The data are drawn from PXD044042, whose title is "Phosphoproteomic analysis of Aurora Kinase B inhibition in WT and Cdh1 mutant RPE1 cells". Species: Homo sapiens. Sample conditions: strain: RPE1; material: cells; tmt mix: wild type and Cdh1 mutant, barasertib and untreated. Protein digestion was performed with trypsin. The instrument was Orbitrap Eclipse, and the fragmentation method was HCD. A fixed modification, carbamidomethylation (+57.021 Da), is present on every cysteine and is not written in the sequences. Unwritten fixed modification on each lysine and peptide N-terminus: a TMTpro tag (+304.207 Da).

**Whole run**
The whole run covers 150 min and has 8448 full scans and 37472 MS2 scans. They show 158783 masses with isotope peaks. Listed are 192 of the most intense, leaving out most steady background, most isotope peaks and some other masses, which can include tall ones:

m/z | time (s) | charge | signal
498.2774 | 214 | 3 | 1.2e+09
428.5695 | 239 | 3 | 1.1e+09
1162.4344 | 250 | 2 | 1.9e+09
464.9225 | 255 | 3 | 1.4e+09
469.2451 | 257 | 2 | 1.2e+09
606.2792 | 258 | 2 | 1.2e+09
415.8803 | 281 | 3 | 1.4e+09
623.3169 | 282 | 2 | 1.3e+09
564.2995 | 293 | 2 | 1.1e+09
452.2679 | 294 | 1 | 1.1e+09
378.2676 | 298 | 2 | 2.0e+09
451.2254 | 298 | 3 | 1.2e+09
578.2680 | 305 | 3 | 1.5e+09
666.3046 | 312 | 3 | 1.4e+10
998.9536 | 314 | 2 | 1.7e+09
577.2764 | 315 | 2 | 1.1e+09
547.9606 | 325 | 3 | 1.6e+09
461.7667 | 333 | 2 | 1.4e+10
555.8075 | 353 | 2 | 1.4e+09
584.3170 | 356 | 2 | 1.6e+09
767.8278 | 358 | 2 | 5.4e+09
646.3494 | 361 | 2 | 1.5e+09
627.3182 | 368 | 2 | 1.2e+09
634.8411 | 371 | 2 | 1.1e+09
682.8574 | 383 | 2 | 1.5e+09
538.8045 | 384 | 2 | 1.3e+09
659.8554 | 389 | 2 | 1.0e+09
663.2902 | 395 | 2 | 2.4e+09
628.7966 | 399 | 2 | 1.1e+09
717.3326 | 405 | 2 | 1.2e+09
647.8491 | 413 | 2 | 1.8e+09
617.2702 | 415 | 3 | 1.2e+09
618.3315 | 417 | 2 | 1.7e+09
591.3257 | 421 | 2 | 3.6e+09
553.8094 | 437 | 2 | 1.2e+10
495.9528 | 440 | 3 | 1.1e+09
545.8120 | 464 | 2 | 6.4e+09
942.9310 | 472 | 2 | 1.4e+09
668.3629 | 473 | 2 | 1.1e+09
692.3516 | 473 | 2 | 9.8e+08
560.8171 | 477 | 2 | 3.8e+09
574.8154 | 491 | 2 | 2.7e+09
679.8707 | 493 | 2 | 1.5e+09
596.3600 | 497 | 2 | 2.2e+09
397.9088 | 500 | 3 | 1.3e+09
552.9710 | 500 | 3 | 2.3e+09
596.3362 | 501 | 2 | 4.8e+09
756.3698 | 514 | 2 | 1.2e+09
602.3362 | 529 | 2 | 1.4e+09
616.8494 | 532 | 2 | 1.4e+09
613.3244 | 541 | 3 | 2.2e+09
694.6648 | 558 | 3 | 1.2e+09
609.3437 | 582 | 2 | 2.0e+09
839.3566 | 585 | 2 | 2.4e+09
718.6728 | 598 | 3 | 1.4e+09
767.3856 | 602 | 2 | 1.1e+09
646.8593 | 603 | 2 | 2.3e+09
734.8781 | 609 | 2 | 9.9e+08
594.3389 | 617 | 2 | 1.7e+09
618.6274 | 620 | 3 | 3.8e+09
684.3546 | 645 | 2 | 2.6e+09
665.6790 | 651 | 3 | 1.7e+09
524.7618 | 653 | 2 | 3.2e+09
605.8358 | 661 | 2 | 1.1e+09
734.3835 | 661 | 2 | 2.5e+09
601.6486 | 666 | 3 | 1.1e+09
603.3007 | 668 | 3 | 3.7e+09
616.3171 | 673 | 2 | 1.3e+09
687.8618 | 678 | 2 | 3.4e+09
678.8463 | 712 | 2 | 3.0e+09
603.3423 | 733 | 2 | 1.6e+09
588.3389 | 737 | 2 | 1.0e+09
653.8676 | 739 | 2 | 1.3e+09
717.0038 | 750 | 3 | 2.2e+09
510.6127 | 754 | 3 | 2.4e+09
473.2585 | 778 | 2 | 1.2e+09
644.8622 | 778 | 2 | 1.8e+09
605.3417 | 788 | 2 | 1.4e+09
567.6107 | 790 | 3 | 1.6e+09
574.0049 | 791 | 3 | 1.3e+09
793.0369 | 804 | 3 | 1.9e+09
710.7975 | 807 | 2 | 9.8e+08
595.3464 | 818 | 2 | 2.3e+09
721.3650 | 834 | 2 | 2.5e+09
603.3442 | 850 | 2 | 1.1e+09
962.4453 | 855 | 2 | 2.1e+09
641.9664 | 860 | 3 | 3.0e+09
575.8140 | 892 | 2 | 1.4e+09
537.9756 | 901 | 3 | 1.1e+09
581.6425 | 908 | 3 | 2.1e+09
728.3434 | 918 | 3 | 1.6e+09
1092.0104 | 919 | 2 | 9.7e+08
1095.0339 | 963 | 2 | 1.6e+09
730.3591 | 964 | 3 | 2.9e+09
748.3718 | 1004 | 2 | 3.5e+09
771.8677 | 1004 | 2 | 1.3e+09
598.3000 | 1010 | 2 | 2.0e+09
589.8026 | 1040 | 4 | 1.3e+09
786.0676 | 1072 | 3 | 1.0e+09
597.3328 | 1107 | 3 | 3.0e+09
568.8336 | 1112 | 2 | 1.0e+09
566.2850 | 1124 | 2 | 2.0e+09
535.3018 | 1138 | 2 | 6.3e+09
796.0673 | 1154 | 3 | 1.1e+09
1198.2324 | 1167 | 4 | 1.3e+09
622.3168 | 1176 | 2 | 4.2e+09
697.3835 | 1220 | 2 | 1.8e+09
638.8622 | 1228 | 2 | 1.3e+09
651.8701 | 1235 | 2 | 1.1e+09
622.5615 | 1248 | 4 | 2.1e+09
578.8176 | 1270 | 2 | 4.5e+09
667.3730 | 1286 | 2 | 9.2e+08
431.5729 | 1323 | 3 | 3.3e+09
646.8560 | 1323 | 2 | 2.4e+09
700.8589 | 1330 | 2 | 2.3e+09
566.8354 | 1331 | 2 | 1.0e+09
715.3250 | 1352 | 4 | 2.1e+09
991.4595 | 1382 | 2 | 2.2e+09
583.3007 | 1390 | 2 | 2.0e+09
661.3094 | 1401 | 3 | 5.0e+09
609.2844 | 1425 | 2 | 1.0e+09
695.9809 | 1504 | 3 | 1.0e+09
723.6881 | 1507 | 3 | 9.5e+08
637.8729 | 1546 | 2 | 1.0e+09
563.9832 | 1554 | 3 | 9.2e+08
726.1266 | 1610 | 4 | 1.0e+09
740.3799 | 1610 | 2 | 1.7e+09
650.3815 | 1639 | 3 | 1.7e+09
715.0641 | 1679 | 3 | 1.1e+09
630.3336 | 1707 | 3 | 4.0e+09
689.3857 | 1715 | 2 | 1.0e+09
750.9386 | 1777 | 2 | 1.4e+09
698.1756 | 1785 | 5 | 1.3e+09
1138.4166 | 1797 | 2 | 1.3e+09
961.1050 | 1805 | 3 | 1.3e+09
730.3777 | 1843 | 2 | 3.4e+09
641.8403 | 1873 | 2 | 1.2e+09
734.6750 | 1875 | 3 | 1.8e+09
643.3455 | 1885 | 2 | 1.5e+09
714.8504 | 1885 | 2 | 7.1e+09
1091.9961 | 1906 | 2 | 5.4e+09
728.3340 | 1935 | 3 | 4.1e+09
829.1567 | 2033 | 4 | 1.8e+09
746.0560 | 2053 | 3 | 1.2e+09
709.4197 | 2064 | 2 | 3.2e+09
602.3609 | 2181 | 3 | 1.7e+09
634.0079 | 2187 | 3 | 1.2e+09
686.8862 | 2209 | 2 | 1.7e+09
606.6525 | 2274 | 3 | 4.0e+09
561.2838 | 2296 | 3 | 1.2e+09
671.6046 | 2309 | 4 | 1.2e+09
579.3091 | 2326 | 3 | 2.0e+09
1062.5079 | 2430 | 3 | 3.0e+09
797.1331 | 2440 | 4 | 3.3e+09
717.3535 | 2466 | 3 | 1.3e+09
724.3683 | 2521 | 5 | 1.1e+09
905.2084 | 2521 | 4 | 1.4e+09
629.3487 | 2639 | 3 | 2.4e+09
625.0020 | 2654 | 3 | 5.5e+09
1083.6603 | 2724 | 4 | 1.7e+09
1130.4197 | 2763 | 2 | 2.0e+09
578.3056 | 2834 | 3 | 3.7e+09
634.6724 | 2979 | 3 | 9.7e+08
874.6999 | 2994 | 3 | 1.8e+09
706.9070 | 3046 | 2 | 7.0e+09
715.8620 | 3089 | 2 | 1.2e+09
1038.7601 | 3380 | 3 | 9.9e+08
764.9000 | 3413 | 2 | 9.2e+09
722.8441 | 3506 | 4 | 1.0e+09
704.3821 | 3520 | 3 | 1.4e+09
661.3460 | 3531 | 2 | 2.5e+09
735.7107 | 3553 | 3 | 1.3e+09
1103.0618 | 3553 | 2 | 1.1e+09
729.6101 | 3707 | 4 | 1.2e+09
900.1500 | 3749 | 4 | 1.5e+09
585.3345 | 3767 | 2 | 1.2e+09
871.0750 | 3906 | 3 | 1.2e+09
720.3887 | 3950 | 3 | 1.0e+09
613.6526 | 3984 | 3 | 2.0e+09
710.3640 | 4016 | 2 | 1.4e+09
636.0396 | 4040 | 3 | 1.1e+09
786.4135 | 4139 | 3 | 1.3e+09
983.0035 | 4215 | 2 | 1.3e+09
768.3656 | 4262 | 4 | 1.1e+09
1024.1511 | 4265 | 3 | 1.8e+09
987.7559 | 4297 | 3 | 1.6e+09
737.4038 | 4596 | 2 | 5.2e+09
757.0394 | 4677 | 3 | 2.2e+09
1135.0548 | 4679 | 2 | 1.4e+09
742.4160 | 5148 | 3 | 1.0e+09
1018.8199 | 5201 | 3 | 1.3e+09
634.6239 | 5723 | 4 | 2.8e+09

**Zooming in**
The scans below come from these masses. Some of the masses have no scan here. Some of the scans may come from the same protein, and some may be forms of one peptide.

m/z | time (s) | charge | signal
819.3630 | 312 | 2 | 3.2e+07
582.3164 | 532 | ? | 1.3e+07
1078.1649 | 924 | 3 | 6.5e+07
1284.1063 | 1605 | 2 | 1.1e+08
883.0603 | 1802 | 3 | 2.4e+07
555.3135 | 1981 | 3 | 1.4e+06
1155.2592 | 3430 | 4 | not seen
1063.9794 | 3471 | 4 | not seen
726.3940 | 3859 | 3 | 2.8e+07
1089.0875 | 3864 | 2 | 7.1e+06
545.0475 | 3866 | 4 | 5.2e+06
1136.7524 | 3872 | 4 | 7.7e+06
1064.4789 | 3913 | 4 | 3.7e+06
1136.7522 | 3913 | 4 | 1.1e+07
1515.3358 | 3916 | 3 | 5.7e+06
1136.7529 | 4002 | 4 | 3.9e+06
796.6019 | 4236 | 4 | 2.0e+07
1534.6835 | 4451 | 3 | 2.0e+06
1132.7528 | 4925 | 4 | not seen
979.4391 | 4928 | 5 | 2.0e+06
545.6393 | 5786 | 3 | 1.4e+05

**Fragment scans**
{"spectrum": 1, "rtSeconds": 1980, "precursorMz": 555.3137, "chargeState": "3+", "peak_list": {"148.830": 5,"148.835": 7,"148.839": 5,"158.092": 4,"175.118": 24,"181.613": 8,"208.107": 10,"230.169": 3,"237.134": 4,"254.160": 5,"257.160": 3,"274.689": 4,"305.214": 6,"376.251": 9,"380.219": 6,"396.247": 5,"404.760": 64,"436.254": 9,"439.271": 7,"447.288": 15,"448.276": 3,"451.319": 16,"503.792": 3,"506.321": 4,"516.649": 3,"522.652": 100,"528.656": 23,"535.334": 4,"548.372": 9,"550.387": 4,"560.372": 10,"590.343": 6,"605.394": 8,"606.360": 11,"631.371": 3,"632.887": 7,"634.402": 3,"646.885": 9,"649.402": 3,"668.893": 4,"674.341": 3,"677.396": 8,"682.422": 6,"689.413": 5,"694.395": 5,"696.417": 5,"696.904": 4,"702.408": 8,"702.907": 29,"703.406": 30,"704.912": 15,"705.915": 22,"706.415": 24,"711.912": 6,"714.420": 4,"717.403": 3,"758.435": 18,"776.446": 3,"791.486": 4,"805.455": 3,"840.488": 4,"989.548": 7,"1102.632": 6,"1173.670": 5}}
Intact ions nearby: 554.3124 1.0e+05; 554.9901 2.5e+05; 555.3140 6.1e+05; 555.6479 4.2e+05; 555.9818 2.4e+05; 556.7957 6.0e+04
Peak identities:
* 158.092 = y1-NH3
* 175.118 = y1
* 254.160 = PR internal
* 257.160 = y2-NH3
* 305.214 = whole tag
* 376.251 = b1
* 396.247 = y7-NH3²⁺
* 404.760 = y7²⁺
* 439.271 = y8-H3PO4²⁺
* 447.288 = b2
* 503.792 = y9-H3PO4²⁺
* 522.652 = parent-H3PO4³⁺
* 535.334 = PRPAL internal
* 560.372 = b3
* 590.343 = b9-H3PO4²⁺
* 634.402 = PRPALV internal
* 646.885 = b10-H3PO4²⁺
* 689.413 = b4
* 696.417 = b11-H3PO4²⁺
* 758.435 = b5-H3PO4
* 791.486 = y7-NH3
Possible identities:
* AALES[Phospho]PRPALVR: 99%

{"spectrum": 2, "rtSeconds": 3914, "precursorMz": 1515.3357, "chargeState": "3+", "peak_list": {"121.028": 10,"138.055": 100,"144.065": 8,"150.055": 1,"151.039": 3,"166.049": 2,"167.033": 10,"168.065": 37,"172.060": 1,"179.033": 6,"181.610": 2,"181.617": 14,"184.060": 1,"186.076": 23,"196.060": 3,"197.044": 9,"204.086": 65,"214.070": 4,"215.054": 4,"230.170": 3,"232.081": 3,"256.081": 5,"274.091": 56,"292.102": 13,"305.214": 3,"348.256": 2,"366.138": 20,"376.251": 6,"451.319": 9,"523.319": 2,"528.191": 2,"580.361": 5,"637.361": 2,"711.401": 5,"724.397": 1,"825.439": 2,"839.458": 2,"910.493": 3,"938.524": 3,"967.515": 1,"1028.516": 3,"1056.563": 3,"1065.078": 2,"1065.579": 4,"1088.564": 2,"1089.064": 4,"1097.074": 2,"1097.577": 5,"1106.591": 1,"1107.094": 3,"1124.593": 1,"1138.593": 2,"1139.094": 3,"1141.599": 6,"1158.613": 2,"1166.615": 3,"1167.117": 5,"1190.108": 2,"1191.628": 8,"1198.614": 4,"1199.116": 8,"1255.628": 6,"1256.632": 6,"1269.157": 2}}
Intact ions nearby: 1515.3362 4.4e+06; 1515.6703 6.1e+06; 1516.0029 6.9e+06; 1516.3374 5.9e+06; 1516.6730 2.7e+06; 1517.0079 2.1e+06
Peak identities:
* 138.055 = ox HexNAc fragment
* 144.065 = ox HexNAc fragment
* 168.065 = ox HexNAc-2H2O
* 186.076 = ox HexNAc-H2O
* 204.086 = ox HexNAc
* 305.214 = whole tag
* 348.256 = a1
* 366.138 = ox HexHexNAc
* 376.251 = b1
* 451.319 = y1
* 523.319 = b2
* 528.191 = ox Hex2HexNAc
* 580.361 = y2
* 637.361 = b3
* 711.401 = y3
* 724.397 = b4
* 825.439 = b5
* 839.458 = y4
* 910.493 = y5
* 938.524 = b6
* 1097.074 = Y0²⁺
* 1191.628 = y8-CH4SO
* 1198.614 = Y1²⁺
* 1199.116 = Y1²⁺+i
* 1255.628 = y8
* 1256.632 = y8+i
Possible identities:
* AFNSTLPTM[Oxidation]AQMEK plus an N-glycan near 2351 Da; its composition is open: 90%

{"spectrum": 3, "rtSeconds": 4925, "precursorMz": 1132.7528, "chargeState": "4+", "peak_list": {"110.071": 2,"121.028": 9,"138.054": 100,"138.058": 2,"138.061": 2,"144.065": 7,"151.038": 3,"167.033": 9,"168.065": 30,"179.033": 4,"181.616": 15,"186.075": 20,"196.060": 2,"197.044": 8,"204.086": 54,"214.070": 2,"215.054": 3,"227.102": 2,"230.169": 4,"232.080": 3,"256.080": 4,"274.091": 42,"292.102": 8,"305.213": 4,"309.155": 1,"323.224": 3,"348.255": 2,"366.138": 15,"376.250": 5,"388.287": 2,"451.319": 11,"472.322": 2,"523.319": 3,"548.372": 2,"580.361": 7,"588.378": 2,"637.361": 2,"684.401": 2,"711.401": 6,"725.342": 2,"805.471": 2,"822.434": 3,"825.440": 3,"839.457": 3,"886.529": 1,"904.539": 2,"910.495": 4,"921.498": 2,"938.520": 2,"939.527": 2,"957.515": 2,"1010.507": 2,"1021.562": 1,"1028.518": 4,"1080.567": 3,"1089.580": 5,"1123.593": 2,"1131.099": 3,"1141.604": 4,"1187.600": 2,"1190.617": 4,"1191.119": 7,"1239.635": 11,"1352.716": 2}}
Peak identities: none made
Possible identities: none found

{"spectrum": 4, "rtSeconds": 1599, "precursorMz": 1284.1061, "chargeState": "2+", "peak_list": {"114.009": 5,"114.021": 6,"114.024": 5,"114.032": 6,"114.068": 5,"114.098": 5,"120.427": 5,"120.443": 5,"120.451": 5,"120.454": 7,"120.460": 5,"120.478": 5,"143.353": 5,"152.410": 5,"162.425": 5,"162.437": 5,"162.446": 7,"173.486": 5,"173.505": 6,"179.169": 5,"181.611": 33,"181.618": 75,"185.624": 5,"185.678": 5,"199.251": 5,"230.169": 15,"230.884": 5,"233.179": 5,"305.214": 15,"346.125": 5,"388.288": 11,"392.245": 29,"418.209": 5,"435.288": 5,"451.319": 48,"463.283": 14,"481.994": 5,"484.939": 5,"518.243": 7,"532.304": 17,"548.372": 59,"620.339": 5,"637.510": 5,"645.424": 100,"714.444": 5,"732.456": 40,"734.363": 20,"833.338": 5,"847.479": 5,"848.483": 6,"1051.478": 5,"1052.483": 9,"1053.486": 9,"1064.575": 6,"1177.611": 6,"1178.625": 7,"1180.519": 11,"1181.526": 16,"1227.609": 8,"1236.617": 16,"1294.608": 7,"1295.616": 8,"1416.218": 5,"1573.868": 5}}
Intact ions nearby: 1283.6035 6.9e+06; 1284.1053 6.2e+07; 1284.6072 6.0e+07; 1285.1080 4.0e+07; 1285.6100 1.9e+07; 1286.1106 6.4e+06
Peak identities:
* 305.214 = whole tag
* 346.125 = SEE internal
* 392.245 = b1
* 435.288 = a2
* 451.319 = y1
* 463.283 = b2
* 532.304 = b3-H3PO4
* 548.372 = y2
* 645.424 = y3
* 714.444 = y4-H2O
* 732.456 = y4
* 734.363 = b5-H3PO4
* 847.479 = y5
* 1051.478 = b8-H3PO4
* 1180.519 = b9-H3PO4
* 1181.526 = b9-H3PO4+i
Possible identities:
* SAS[Phospho]SDTSEELNSQDSPPK: 75%
* SASS[Phospho]DTSEELNSQDSPPK: 20%

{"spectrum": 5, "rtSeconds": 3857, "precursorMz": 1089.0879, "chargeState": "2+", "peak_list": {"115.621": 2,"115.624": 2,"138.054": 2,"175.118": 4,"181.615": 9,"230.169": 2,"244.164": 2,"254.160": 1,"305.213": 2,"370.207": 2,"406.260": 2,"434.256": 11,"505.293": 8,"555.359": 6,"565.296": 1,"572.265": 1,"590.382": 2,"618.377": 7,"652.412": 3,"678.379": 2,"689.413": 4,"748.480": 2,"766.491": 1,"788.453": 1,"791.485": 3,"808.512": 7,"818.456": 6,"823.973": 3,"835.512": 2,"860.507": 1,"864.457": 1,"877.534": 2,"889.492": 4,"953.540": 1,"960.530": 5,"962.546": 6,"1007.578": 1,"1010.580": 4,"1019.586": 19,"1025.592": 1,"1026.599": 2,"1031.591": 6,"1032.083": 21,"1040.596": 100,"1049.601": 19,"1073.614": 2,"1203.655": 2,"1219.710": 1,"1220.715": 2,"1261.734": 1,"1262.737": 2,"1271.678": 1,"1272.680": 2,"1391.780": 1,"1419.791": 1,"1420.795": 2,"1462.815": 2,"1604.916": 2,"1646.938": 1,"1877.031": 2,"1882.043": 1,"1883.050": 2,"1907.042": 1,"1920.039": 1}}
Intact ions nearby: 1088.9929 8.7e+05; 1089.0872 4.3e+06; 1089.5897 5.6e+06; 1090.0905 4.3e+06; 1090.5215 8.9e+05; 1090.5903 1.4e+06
Against scan 1, the neutral mass is about 513.24 Da heavier. Shared peaks include that scan's y1. Shifted by that mass: that scan's b1 to 889.492 (b6 here), b2 to 960.530 (b7 here), b3 to 1073.614 (b8 here).
Peak identities:
* 175.118 = y1
* 305.213 = whole tag
* 406.260 = a1
* 434.256 = b1
* 505.293 = b2
* 555.359 = y5
* 590.382 = a3
* 618.377 = b3
* 689.413 = b4
* 791.485 = y7-NH3
* 808.512 = y7
* 818.456 = b5
* 877.534 = y8-H3PO4
* 889.492 = b6
* 960.530 = b7
* 1073.614 = b8
* 1261.734 = y12-H3PO4
* 1271.678 = b10-H3PO4
* 1272.680 = b10-H3PO4+i
Possible identities:
* EALAEAALES[Phospho]PRPALVR: 99%

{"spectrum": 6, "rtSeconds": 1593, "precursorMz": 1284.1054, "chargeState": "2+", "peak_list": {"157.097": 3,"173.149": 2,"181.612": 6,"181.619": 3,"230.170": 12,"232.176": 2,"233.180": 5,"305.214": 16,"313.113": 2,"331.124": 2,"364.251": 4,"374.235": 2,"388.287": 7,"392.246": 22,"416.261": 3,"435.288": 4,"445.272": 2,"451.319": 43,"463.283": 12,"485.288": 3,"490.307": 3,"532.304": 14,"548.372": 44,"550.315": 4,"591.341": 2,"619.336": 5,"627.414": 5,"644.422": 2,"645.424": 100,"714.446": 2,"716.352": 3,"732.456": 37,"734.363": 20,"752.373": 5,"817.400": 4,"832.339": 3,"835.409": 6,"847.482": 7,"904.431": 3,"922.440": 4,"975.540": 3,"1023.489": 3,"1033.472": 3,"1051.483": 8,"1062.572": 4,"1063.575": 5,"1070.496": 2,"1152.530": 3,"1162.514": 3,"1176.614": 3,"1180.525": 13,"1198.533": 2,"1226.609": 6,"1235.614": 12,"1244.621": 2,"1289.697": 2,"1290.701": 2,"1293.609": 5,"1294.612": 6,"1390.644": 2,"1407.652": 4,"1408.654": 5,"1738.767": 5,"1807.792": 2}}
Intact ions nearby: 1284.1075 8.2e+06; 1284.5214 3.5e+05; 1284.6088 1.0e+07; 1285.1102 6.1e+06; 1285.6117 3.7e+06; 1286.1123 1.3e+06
Peak identities:
* 305.214 = whole tag
* 313.113 = SQD-H2O internal
* 331.124 = SQD internal
* 364.251 = a1
* 392.246 = b1
* 435.288 = a2
* 445.272 = b2-H2O
* 451.319 = y1
* 463.283 = b2
* 532.304 = b3-H2O
* 548.372 = y2
* 550.315 = b3
* 619.336 = b4-H3PO4
* 627.414 = y3-H2O
* 645.424 = y3
* 714.446 = y4-H2O
* 732.456 = y4
* 734.363 = b5-H3PO4
* 832.339 = b5
* 835.409 = b6-H3PO4
* 847.482 = y5
* 922.440 = b7-H3PO4
* 975.540 = y6
* 1051.483 = b8-H3PO4
* 1062.572 = y7
* 1063.575 = y7+i
* 1176.614 = y8
* 1180.525 = b9-H3PO4
* 1289.697 = y9
* 1290.701 = y9+i
* 1293.609 = b10-H3PO4
* 1294.612 = b10-H3PO4+i
* 1407.652 = b11-H3PO4
* 1408.654 = b11-H3PO4+i
Possible identities:
* SASS[Phospho]DTSEELNSQDSPPK: 50%
* SASSDT[Phospho]SEELNSQDSPPK: 25%
* SASSDTS[Phospho]EELNSQDSPPK: 15%
* SAS[Phospho]SDTSEELNSQDSPPK: 5%

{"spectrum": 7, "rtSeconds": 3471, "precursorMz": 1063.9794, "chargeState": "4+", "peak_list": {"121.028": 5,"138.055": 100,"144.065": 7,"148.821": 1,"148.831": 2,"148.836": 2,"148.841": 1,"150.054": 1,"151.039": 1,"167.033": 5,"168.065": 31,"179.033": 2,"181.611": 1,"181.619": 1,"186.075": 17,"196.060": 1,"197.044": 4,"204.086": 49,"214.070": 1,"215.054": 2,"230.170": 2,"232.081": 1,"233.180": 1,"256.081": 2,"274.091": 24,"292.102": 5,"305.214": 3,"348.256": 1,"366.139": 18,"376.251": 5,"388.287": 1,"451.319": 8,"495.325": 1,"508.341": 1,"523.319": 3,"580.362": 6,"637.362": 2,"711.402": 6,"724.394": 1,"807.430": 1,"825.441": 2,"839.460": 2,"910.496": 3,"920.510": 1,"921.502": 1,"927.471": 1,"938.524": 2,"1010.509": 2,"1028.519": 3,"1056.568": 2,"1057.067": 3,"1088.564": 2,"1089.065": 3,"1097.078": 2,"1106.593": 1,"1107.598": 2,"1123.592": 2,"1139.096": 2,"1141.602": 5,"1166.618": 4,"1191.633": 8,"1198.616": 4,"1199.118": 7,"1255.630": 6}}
Peak identities:
* 138.055 = ox HexNAc fragment
* 144.065 = ox HexNAc fragment
* 168.065 = ox HexNAc-2H2O
* 186.075 = ox HexNAc-H2O
* 204.086 = ox HexNAc
* 274.091 = ox NeuAc-H2O
* 292.102 = ox NeuAc
* 305.214 = whole tag
* 348.256 = a1
* 366.139 = ox HexHexNAc
* 376.251 = b1
* 451.319 = y1
* 495.325 = a2
* 523.319 = b2
* 580.362 = y2
* 637.362 = b3
* 711.402 = y3
* 724.394 = b4
* 807.430 = b5-H2O
* 825.441 = b5
* 839.460 = y4
* 910.496 = y5
* 920.510 = b6-H2O
* 921.502 = b6-NH3
* 938.524 = b6
* 1097.078 = Y0²⁺
* 1191.633 = y8-CH4SO
* 1198.616 = Y1²⁺
* 1199.118 = Y1²⁺+i
* 1255.630 = y8
Possible identities:
* AFNSTLPTM[Oxidation]AQMEK plus an N-glycan near 2060 Da; its composition is open: 90%

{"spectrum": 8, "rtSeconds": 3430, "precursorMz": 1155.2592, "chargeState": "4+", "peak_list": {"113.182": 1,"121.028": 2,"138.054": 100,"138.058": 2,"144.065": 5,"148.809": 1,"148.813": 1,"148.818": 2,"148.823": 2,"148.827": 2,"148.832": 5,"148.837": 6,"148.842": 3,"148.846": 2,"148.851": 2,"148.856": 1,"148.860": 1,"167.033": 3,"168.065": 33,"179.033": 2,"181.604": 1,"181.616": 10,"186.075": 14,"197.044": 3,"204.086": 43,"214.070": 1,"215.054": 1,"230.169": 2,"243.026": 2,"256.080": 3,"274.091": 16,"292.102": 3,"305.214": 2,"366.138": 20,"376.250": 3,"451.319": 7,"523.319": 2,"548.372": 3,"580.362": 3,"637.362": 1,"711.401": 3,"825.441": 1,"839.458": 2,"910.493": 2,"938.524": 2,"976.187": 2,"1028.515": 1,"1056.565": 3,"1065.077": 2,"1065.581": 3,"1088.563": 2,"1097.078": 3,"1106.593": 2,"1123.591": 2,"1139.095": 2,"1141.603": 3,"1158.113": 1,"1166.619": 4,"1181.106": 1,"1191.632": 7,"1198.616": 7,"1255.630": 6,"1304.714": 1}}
Peak identities:
* 138.054 = ox HexNAc fragment
* 144.065 = ox HexNAc fragment
* 168.065 = ox HexNAc-2H2O
* 186.075 = ox HexNAc-H2O
* 204.086 = ox HexNAc
* 274.091 = ox NeuAc-H2O
* 292.102 = ox NeuAc
* 305.214 = whole tag
* 366.138 = ox HexHexNAc
* 376.250 = b1
* 451.319 = y1
* 523.319 = b2
* 580.362 = y2
* 637.362 = b3
* 711.401 = y3
* 825.441 = b5
* 839.458 = y4
* 910.493 = y5
* 938.524 = b6
* 1097.078 = Y0²⁺
* 1191.632 = y8-CH4SO
* 1198.616 = Y1²⁺
* 1255.630 = y8
* 1304.714 = y9-CH4SO
Possible identities:
* AFNSTLPTM[Oxidation]AQMEK, glycosylated (about 2425 Da of glycan, composition uncertain): 90%

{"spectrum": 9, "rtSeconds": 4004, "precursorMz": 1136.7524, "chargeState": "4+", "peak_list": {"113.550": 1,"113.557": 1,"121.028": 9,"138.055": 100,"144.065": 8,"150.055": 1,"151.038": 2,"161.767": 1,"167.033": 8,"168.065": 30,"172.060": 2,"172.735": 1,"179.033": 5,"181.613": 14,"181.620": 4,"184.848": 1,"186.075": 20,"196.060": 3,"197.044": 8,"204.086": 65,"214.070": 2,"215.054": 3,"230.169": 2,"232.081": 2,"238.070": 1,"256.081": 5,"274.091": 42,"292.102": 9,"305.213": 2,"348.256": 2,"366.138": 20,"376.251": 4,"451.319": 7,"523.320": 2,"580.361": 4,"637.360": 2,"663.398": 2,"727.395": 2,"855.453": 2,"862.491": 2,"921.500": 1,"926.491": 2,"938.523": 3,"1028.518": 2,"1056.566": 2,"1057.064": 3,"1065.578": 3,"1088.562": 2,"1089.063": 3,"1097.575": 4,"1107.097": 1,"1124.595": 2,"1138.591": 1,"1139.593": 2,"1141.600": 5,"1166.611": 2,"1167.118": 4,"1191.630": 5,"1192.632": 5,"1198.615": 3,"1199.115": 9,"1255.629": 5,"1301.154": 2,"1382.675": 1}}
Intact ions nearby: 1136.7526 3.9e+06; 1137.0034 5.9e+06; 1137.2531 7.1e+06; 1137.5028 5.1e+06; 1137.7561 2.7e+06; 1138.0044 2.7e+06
Peak identities: none made
Possible identities: none found

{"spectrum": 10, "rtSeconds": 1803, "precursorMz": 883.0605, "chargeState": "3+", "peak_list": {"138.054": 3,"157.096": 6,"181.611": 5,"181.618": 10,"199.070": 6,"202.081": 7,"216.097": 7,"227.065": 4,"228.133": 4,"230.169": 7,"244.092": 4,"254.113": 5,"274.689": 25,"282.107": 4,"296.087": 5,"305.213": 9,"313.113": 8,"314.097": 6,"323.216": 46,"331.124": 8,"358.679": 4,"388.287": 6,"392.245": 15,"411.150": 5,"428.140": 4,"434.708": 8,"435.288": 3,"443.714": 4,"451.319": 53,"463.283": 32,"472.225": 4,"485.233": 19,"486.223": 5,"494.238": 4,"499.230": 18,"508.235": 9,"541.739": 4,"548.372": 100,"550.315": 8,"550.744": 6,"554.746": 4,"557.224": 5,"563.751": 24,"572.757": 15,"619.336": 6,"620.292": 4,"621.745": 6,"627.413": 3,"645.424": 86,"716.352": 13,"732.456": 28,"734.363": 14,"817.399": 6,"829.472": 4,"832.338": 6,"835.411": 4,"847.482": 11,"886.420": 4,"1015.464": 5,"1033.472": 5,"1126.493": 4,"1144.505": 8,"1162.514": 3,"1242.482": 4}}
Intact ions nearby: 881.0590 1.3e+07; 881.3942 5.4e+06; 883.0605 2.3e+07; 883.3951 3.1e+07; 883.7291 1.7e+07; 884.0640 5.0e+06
Peak identities:
* 216.097 = QD-CO internal
* 228.133 = LN internal
* 244.092 = QD internal
* 274.689 = y2²⁺
* 305.213 = whole tag
* 313.113 = QDS-H2O internal
* 323.216 = y3²⁺
* 331.124 = QDS internal
* 392.245 = b1
* 435.288 = a2
* 451.319 = y1
* 463.283 = b2
* 548.372 = y2
* 550.315 = b3
* 619.336 = b4-H3PO4
* 627.413 = y3-H2O
* 645.424 = y3
* 732.456 = y4
* 734.363 = b5-H3PO4
* 829.472 = y5-H2O
* 832.338 = b5
* 835.411 = b6-H3PO4
* 847.482 = y5
Possible identities:
* SASS[Phospho]DTSEELNS[Phospho]QDSPPK: 55%
* SASS[Phospho]DTS[Phospho]EELNSQDSPPK: 35%

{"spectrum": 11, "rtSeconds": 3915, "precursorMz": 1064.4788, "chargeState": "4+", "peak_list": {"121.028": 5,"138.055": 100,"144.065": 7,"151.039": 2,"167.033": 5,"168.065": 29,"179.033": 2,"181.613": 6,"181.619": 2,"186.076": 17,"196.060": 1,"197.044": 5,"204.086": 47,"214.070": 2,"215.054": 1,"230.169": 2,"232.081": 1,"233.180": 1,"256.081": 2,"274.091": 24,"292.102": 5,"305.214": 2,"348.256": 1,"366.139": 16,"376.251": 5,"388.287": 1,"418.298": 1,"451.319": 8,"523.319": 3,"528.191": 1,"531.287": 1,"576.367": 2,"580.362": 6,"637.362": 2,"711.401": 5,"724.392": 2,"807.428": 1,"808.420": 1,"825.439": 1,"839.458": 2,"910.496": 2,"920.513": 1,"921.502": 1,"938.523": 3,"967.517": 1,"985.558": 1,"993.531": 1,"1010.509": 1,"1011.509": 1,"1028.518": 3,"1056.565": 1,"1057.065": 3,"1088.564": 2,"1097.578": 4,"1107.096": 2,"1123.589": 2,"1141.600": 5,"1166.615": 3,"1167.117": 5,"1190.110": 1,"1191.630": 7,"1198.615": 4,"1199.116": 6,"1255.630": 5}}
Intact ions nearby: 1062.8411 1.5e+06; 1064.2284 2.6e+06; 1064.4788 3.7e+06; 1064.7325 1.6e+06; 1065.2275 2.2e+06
Peak identities: none made
Possible identities: unidentified

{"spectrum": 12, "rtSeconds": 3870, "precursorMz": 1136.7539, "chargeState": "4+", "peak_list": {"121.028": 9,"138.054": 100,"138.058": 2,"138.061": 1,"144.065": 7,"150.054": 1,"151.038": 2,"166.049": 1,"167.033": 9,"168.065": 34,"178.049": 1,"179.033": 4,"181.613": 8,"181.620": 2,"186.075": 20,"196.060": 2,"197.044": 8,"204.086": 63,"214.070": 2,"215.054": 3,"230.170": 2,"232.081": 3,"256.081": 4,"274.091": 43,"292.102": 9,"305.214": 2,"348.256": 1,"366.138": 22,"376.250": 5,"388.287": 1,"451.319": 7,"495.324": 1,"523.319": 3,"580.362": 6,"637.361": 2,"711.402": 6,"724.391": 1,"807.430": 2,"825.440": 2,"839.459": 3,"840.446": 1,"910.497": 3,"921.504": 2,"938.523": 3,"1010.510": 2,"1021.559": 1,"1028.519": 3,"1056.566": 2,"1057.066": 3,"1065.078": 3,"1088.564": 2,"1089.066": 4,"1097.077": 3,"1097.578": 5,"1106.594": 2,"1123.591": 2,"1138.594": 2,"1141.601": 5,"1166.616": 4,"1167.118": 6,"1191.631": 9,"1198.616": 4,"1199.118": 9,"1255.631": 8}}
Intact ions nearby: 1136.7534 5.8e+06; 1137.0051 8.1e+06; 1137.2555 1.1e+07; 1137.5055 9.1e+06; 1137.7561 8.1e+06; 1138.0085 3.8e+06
Peak identities:
* 138.054 = ox HexNAc fragment
* 144.065 = ox HexNAc fragment
* 168.065 = ox HexNAc-2H2O
* 186.075 = ox HexNAc-H2O
* 204.086 = ox HexNAc
* 305.214 = whole tag
* 348.256 = a1
* 366.138 = ox HexHexNAc
* 376.250 = b1
* 451.319 = y1
* 495.324 = a2
* 523.319 = b2
* 580.362 = y2
* 637.361 = b3
* 711.402 = y3
* 724.391 = b4
* 807.430 = b5-H2O
* 825.440 = b5
* 839.459 = y4
* 910.497 = y5
* 921.504 = b6-NH3
* 938.523 = b6
* 1097.077 = Y0²⁺
* 1097.578 = Y0²⁺+i
* 1191.631 = y8-CH4SO
* 1198.616 = Y1²⁺
* 1199.118 = Y1²⁺+i
* 1255.631 = y8
Possible identities:
* AFNSTLPTM[Oxidation]AQMEK, glycosylated (about 2351 Da of glycan, composition uncertain): 90%

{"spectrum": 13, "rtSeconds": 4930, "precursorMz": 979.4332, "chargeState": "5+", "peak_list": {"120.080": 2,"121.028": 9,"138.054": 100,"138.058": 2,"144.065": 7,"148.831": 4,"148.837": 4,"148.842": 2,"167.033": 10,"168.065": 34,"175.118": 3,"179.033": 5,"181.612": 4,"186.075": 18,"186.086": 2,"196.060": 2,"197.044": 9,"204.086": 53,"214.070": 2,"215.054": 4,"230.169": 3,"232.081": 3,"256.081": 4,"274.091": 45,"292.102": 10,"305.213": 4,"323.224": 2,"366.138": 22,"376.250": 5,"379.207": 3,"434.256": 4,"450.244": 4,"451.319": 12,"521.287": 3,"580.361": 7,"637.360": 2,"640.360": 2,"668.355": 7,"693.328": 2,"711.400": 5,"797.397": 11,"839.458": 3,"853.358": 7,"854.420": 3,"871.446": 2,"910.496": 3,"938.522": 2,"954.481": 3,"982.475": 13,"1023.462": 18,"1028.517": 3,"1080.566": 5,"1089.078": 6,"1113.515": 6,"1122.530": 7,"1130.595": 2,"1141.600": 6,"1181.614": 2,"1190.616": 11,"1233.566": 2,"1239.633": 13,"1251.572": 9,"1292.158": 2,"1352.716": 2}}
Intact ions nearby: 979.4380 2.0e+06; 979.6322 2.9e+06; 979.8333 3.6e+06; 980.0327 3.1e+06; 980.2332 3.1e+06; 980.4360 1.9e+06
Peak identities:
* 120.080 = imm F
* 138.054 = ox HexNAc fragment
* 144.065 = ox HexNAc fragment
* 168.065 = ox HexNAc-2H2O
* 186.075 = ox HexNAc-H2O
* 204.086 = ox HexNAc
* 274.091 = ox NeuAc-H2O
* 292.102 = ox NeuAc
* 305.213 = whole tag
* 366.138 = ox HexHexNAc
* 376.250 = b1
* 451.319 = y1
* 580.361 = y2
* 637.360 = b3
* 668.355 = y9-NH3²⁺
* 711.400 = y3
* 839.458 = y4
* 910.496 = y5
* 938.522 = b6
* 1089.078 = Y0²⁺
* 1190.616 = Y1²⁺
* 1239.633 = y8
* 1292.158 = Y2²⁺
* 1352.716 = y9
Possible identities:
* AFNSTLPTMAQMEK with an N-glycan of about 2716 Da, composition not settled: 90%

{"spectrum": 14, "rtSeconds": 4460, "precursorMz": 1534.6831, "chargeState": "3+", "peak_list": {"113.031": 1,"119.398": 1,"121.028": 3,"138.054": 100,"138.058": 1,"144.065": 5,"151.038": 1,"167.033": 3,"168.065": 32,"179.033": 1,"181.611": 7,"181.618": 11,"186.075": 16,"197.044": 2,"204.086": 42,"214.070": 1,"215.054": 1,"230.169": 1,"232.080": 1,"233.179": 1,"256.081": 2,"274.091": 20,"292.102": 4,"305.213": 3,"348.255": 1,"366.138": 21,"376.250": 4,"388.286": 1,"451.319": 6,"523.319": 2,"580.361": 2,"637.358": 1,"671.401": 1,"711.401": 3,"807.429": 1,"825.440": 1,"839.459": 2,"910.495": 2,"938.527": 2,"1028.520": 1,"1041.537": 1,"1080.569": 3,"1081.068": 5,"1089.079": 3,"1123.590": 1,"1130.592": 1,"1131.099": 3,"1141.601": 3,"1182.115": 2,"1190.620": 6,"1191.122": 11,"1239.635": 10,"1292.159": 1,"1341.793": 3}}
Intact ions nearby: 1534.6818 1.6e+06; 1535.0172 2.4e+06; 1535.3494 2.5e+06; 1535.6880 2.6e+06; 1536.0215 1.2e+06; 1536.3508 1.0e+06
Peak identities:
* 138.054 = ox HexNAc fragment
* 144.065 = ox HexNAc fragment
* 168.065 = ox HexNAc-2H2O
* 186.075 = ox HexNAc-H2O
* 204.086 = ox HexNAc
* 274.091 = ox NeuAc-H2O
* 292.102 = ox NeuAc
* 305.213 = whole tag
* 348.255 = a1
* 366.138 = ox HexHexNAc
* 376.250 = b1
* 451.319 = y1
* 523.319 = b2
* 580.361 = y2
* 637.358 = b3
* 711.401 = y3
* 807.429 = b5-H2O
* 825.440 = b5
* 839.459 = y4
* 910.495 = y5
* 938.527 = b6
* 1041.537 = y6
* 1089.079 = Y0²⁺
* 1190.620 = Y1²⁺
* 1191.122 = Y1²⁺+i
* 1239.635 = y8
* 1292.159 = Y2²⁺
Possible identities:
* AFNSTLPTMAQMEK with an N-glycan of about 2425 Da, composition not settled: 90%

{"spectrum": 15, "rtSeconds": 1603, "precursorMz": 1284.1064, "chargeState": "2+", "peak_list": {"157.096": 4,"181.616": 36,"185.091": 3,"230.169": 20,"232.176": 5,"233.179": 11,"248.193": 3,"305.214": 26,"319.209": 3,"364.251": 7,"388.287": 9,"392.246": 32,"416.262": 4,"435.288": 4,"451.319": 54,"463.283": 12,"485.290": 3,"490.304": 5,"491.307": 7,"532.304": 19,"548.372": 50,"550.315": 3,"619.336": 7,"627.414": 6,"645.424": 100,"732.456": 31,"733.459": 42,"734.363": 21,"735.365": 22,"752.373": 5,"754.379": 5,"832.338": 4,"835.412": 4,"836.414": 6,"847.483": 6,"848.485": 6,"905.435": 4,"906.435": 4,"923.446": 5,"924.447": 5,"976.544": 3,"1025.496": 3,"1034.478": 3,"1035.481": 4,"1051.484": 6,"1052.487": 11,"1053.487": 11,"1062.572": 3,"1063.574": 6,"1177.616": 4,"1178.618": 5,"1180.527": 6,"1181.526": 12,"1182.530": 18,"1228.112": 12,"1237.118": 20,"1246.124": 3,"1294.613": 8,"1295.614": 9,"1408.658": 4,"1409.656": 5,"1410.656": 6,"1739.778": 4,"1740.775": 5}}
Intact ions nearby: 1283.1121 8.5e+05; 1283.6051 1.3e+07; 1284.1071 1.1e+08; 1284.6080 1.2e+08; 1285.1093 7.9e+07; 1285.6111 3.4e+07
Peak identities:
* 157.096 = SP-CO internal
* 185.091 = SP internal
* 305.214 = whole tag
* 364.251 = a1
* 392.246 = b1
* 435.288 = a2
* 451.319 = y1
* 463.283 = b2
* 532.304 = b3-H2O
* 548.372 = y2
* 550.315 = b3
* 619.336 = b4-H3PO4
* 627.414 = y3-H2O
* 645.424 = y3
* 732.456 = y4
* 734.363 = b5-H3PO4
* 832.338 = b5
* 835.412 = b6-H3PO4
* 847.483 = y5
* 1051.484 = b8-H3PO4
* 1062.572 = y7
* 1180.527 = b9-H3PO4
Possible identities:
* SASS[Phospho]DTSEELNSQDSPPK: 45%
* SASSDT[Phospho]SEELNSQDSPPK: 25%
* SASSDTS[Phospho]EELNSQDSPPK: 20%
* SAS[Phospho]SDTSEELNSQDSPPK: 5%

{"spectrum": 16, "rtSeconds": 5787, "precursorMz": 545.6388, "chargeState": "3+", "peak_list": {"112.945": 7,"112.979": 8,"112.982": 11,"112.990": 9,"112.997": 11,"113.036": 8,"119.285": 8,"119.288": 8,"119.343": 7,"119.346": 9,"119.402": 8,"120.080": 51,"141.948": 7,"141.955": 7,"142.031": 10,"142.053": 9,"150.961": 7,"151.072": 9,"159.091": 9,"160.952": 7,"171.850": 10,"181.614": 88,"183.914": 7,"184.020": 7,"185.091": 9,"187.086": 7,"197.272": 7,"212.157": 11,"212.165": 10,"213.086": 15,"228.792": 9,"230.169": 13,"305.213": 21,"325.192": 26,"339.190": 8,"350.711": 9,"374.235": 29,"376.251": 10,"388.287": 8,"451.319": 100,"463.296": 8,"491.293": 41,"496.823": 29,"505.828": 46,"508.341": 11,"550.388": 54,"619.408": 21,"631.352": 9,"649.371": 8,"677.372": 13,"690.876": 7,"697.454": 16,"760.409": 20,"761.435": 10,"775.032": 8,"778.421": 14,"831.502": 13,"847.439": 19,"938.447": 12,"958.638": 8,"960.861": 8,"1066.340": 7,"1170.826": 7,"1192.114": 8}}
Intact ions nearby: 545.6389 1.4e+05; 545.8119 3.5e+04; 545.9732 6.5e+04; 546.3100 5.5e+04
Peak identities:
* 120.080 = imm F
* 159.091 = imm W
* 305.213 = whole tag
* 451.319 = y1
* 463.296 = a1
* 491.293 = b1
* 550.388 = y2
* 649.371 = a2
* 677.372 = b2
* 697.454 = y3
* 760.409 = b3-H2O
* 778.421 = b3
* 938.447 = b4
Possible identities:
* WWTCFVK: 99%

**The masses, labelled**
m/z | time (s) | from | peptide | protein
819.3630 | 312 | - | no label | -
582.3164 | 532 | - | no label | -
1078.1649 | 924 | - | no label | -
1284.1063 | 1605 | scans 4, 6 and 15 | SAS[Phospho]SDTSEELNSQDSPPK (site uncertain) | NHERF1
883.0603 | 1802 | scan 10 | SASS[Phospho]DTSEELNS[Phospho]QDSPPK (site uncertain) | NHERF1
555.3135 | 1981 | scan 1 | AALES[Phospho]PRPALVR | NHERF1
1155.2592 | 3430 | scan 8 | AFNSTLPTM[Oxidation]AQMEK plus an N-glycan near 2425 Da; its composition is open | CD44
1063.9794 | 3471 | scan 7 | AFNSTLPTM[Oxidation]AQMEK carrying about 2060 Da of N-glycan of unsettled composition | CD44
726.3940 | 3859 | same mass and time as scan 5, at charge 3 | EALAEAALES[Phospho]PRPALVR | NHERF1
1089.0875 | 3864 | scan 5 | EALAEAALES[Phospho]PRPALVR | NHERF1
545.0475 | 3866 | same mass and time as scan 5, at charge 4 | EALAEAALES[Phospho]PRPALVR | NHERF1
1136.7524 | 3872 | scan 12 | AFNSTLPTM[Oxidation]AQMEK plus an N-glycan near 2351 Da; its composition is open | CD44
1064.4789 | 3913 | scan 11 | no label | -
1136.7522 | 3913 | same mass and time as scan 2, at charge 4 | AFNSTLPTM[Oxidation]AQMEK with an N-glycan of about 2351 Da, composition not settled | CD44
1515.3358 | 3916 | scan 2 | AFNSTLPTM[Oxidation]AQMEK carrying about 2351 Da of N-glycan of unsettled composition | CD44
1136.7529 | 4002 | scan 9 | no label | -
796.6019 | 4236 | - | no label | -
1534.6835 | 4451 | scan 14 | AFNSTLPTMAQMEK plus an N-glycan near 2425 Da; its composition is open | CD44
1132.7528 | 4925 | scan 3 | no label | -
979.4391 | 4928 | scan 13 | AFNSTLPTMAQMEK plus an N-glycan near 2716 Da; its composition is open | CD44
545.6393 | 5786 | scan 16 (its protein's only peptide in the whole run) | WWTCFVK | ARPC3 (rests on one peptide)

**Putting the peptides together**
- Scans 1, 4, 5, 6, 10 and 15: 3 peptides of Na(+)/H(+) exchange regulatory cofactor NHE-RF1 (NHERF1, O14745). These scans cover residues 271-305 of its 358 residues.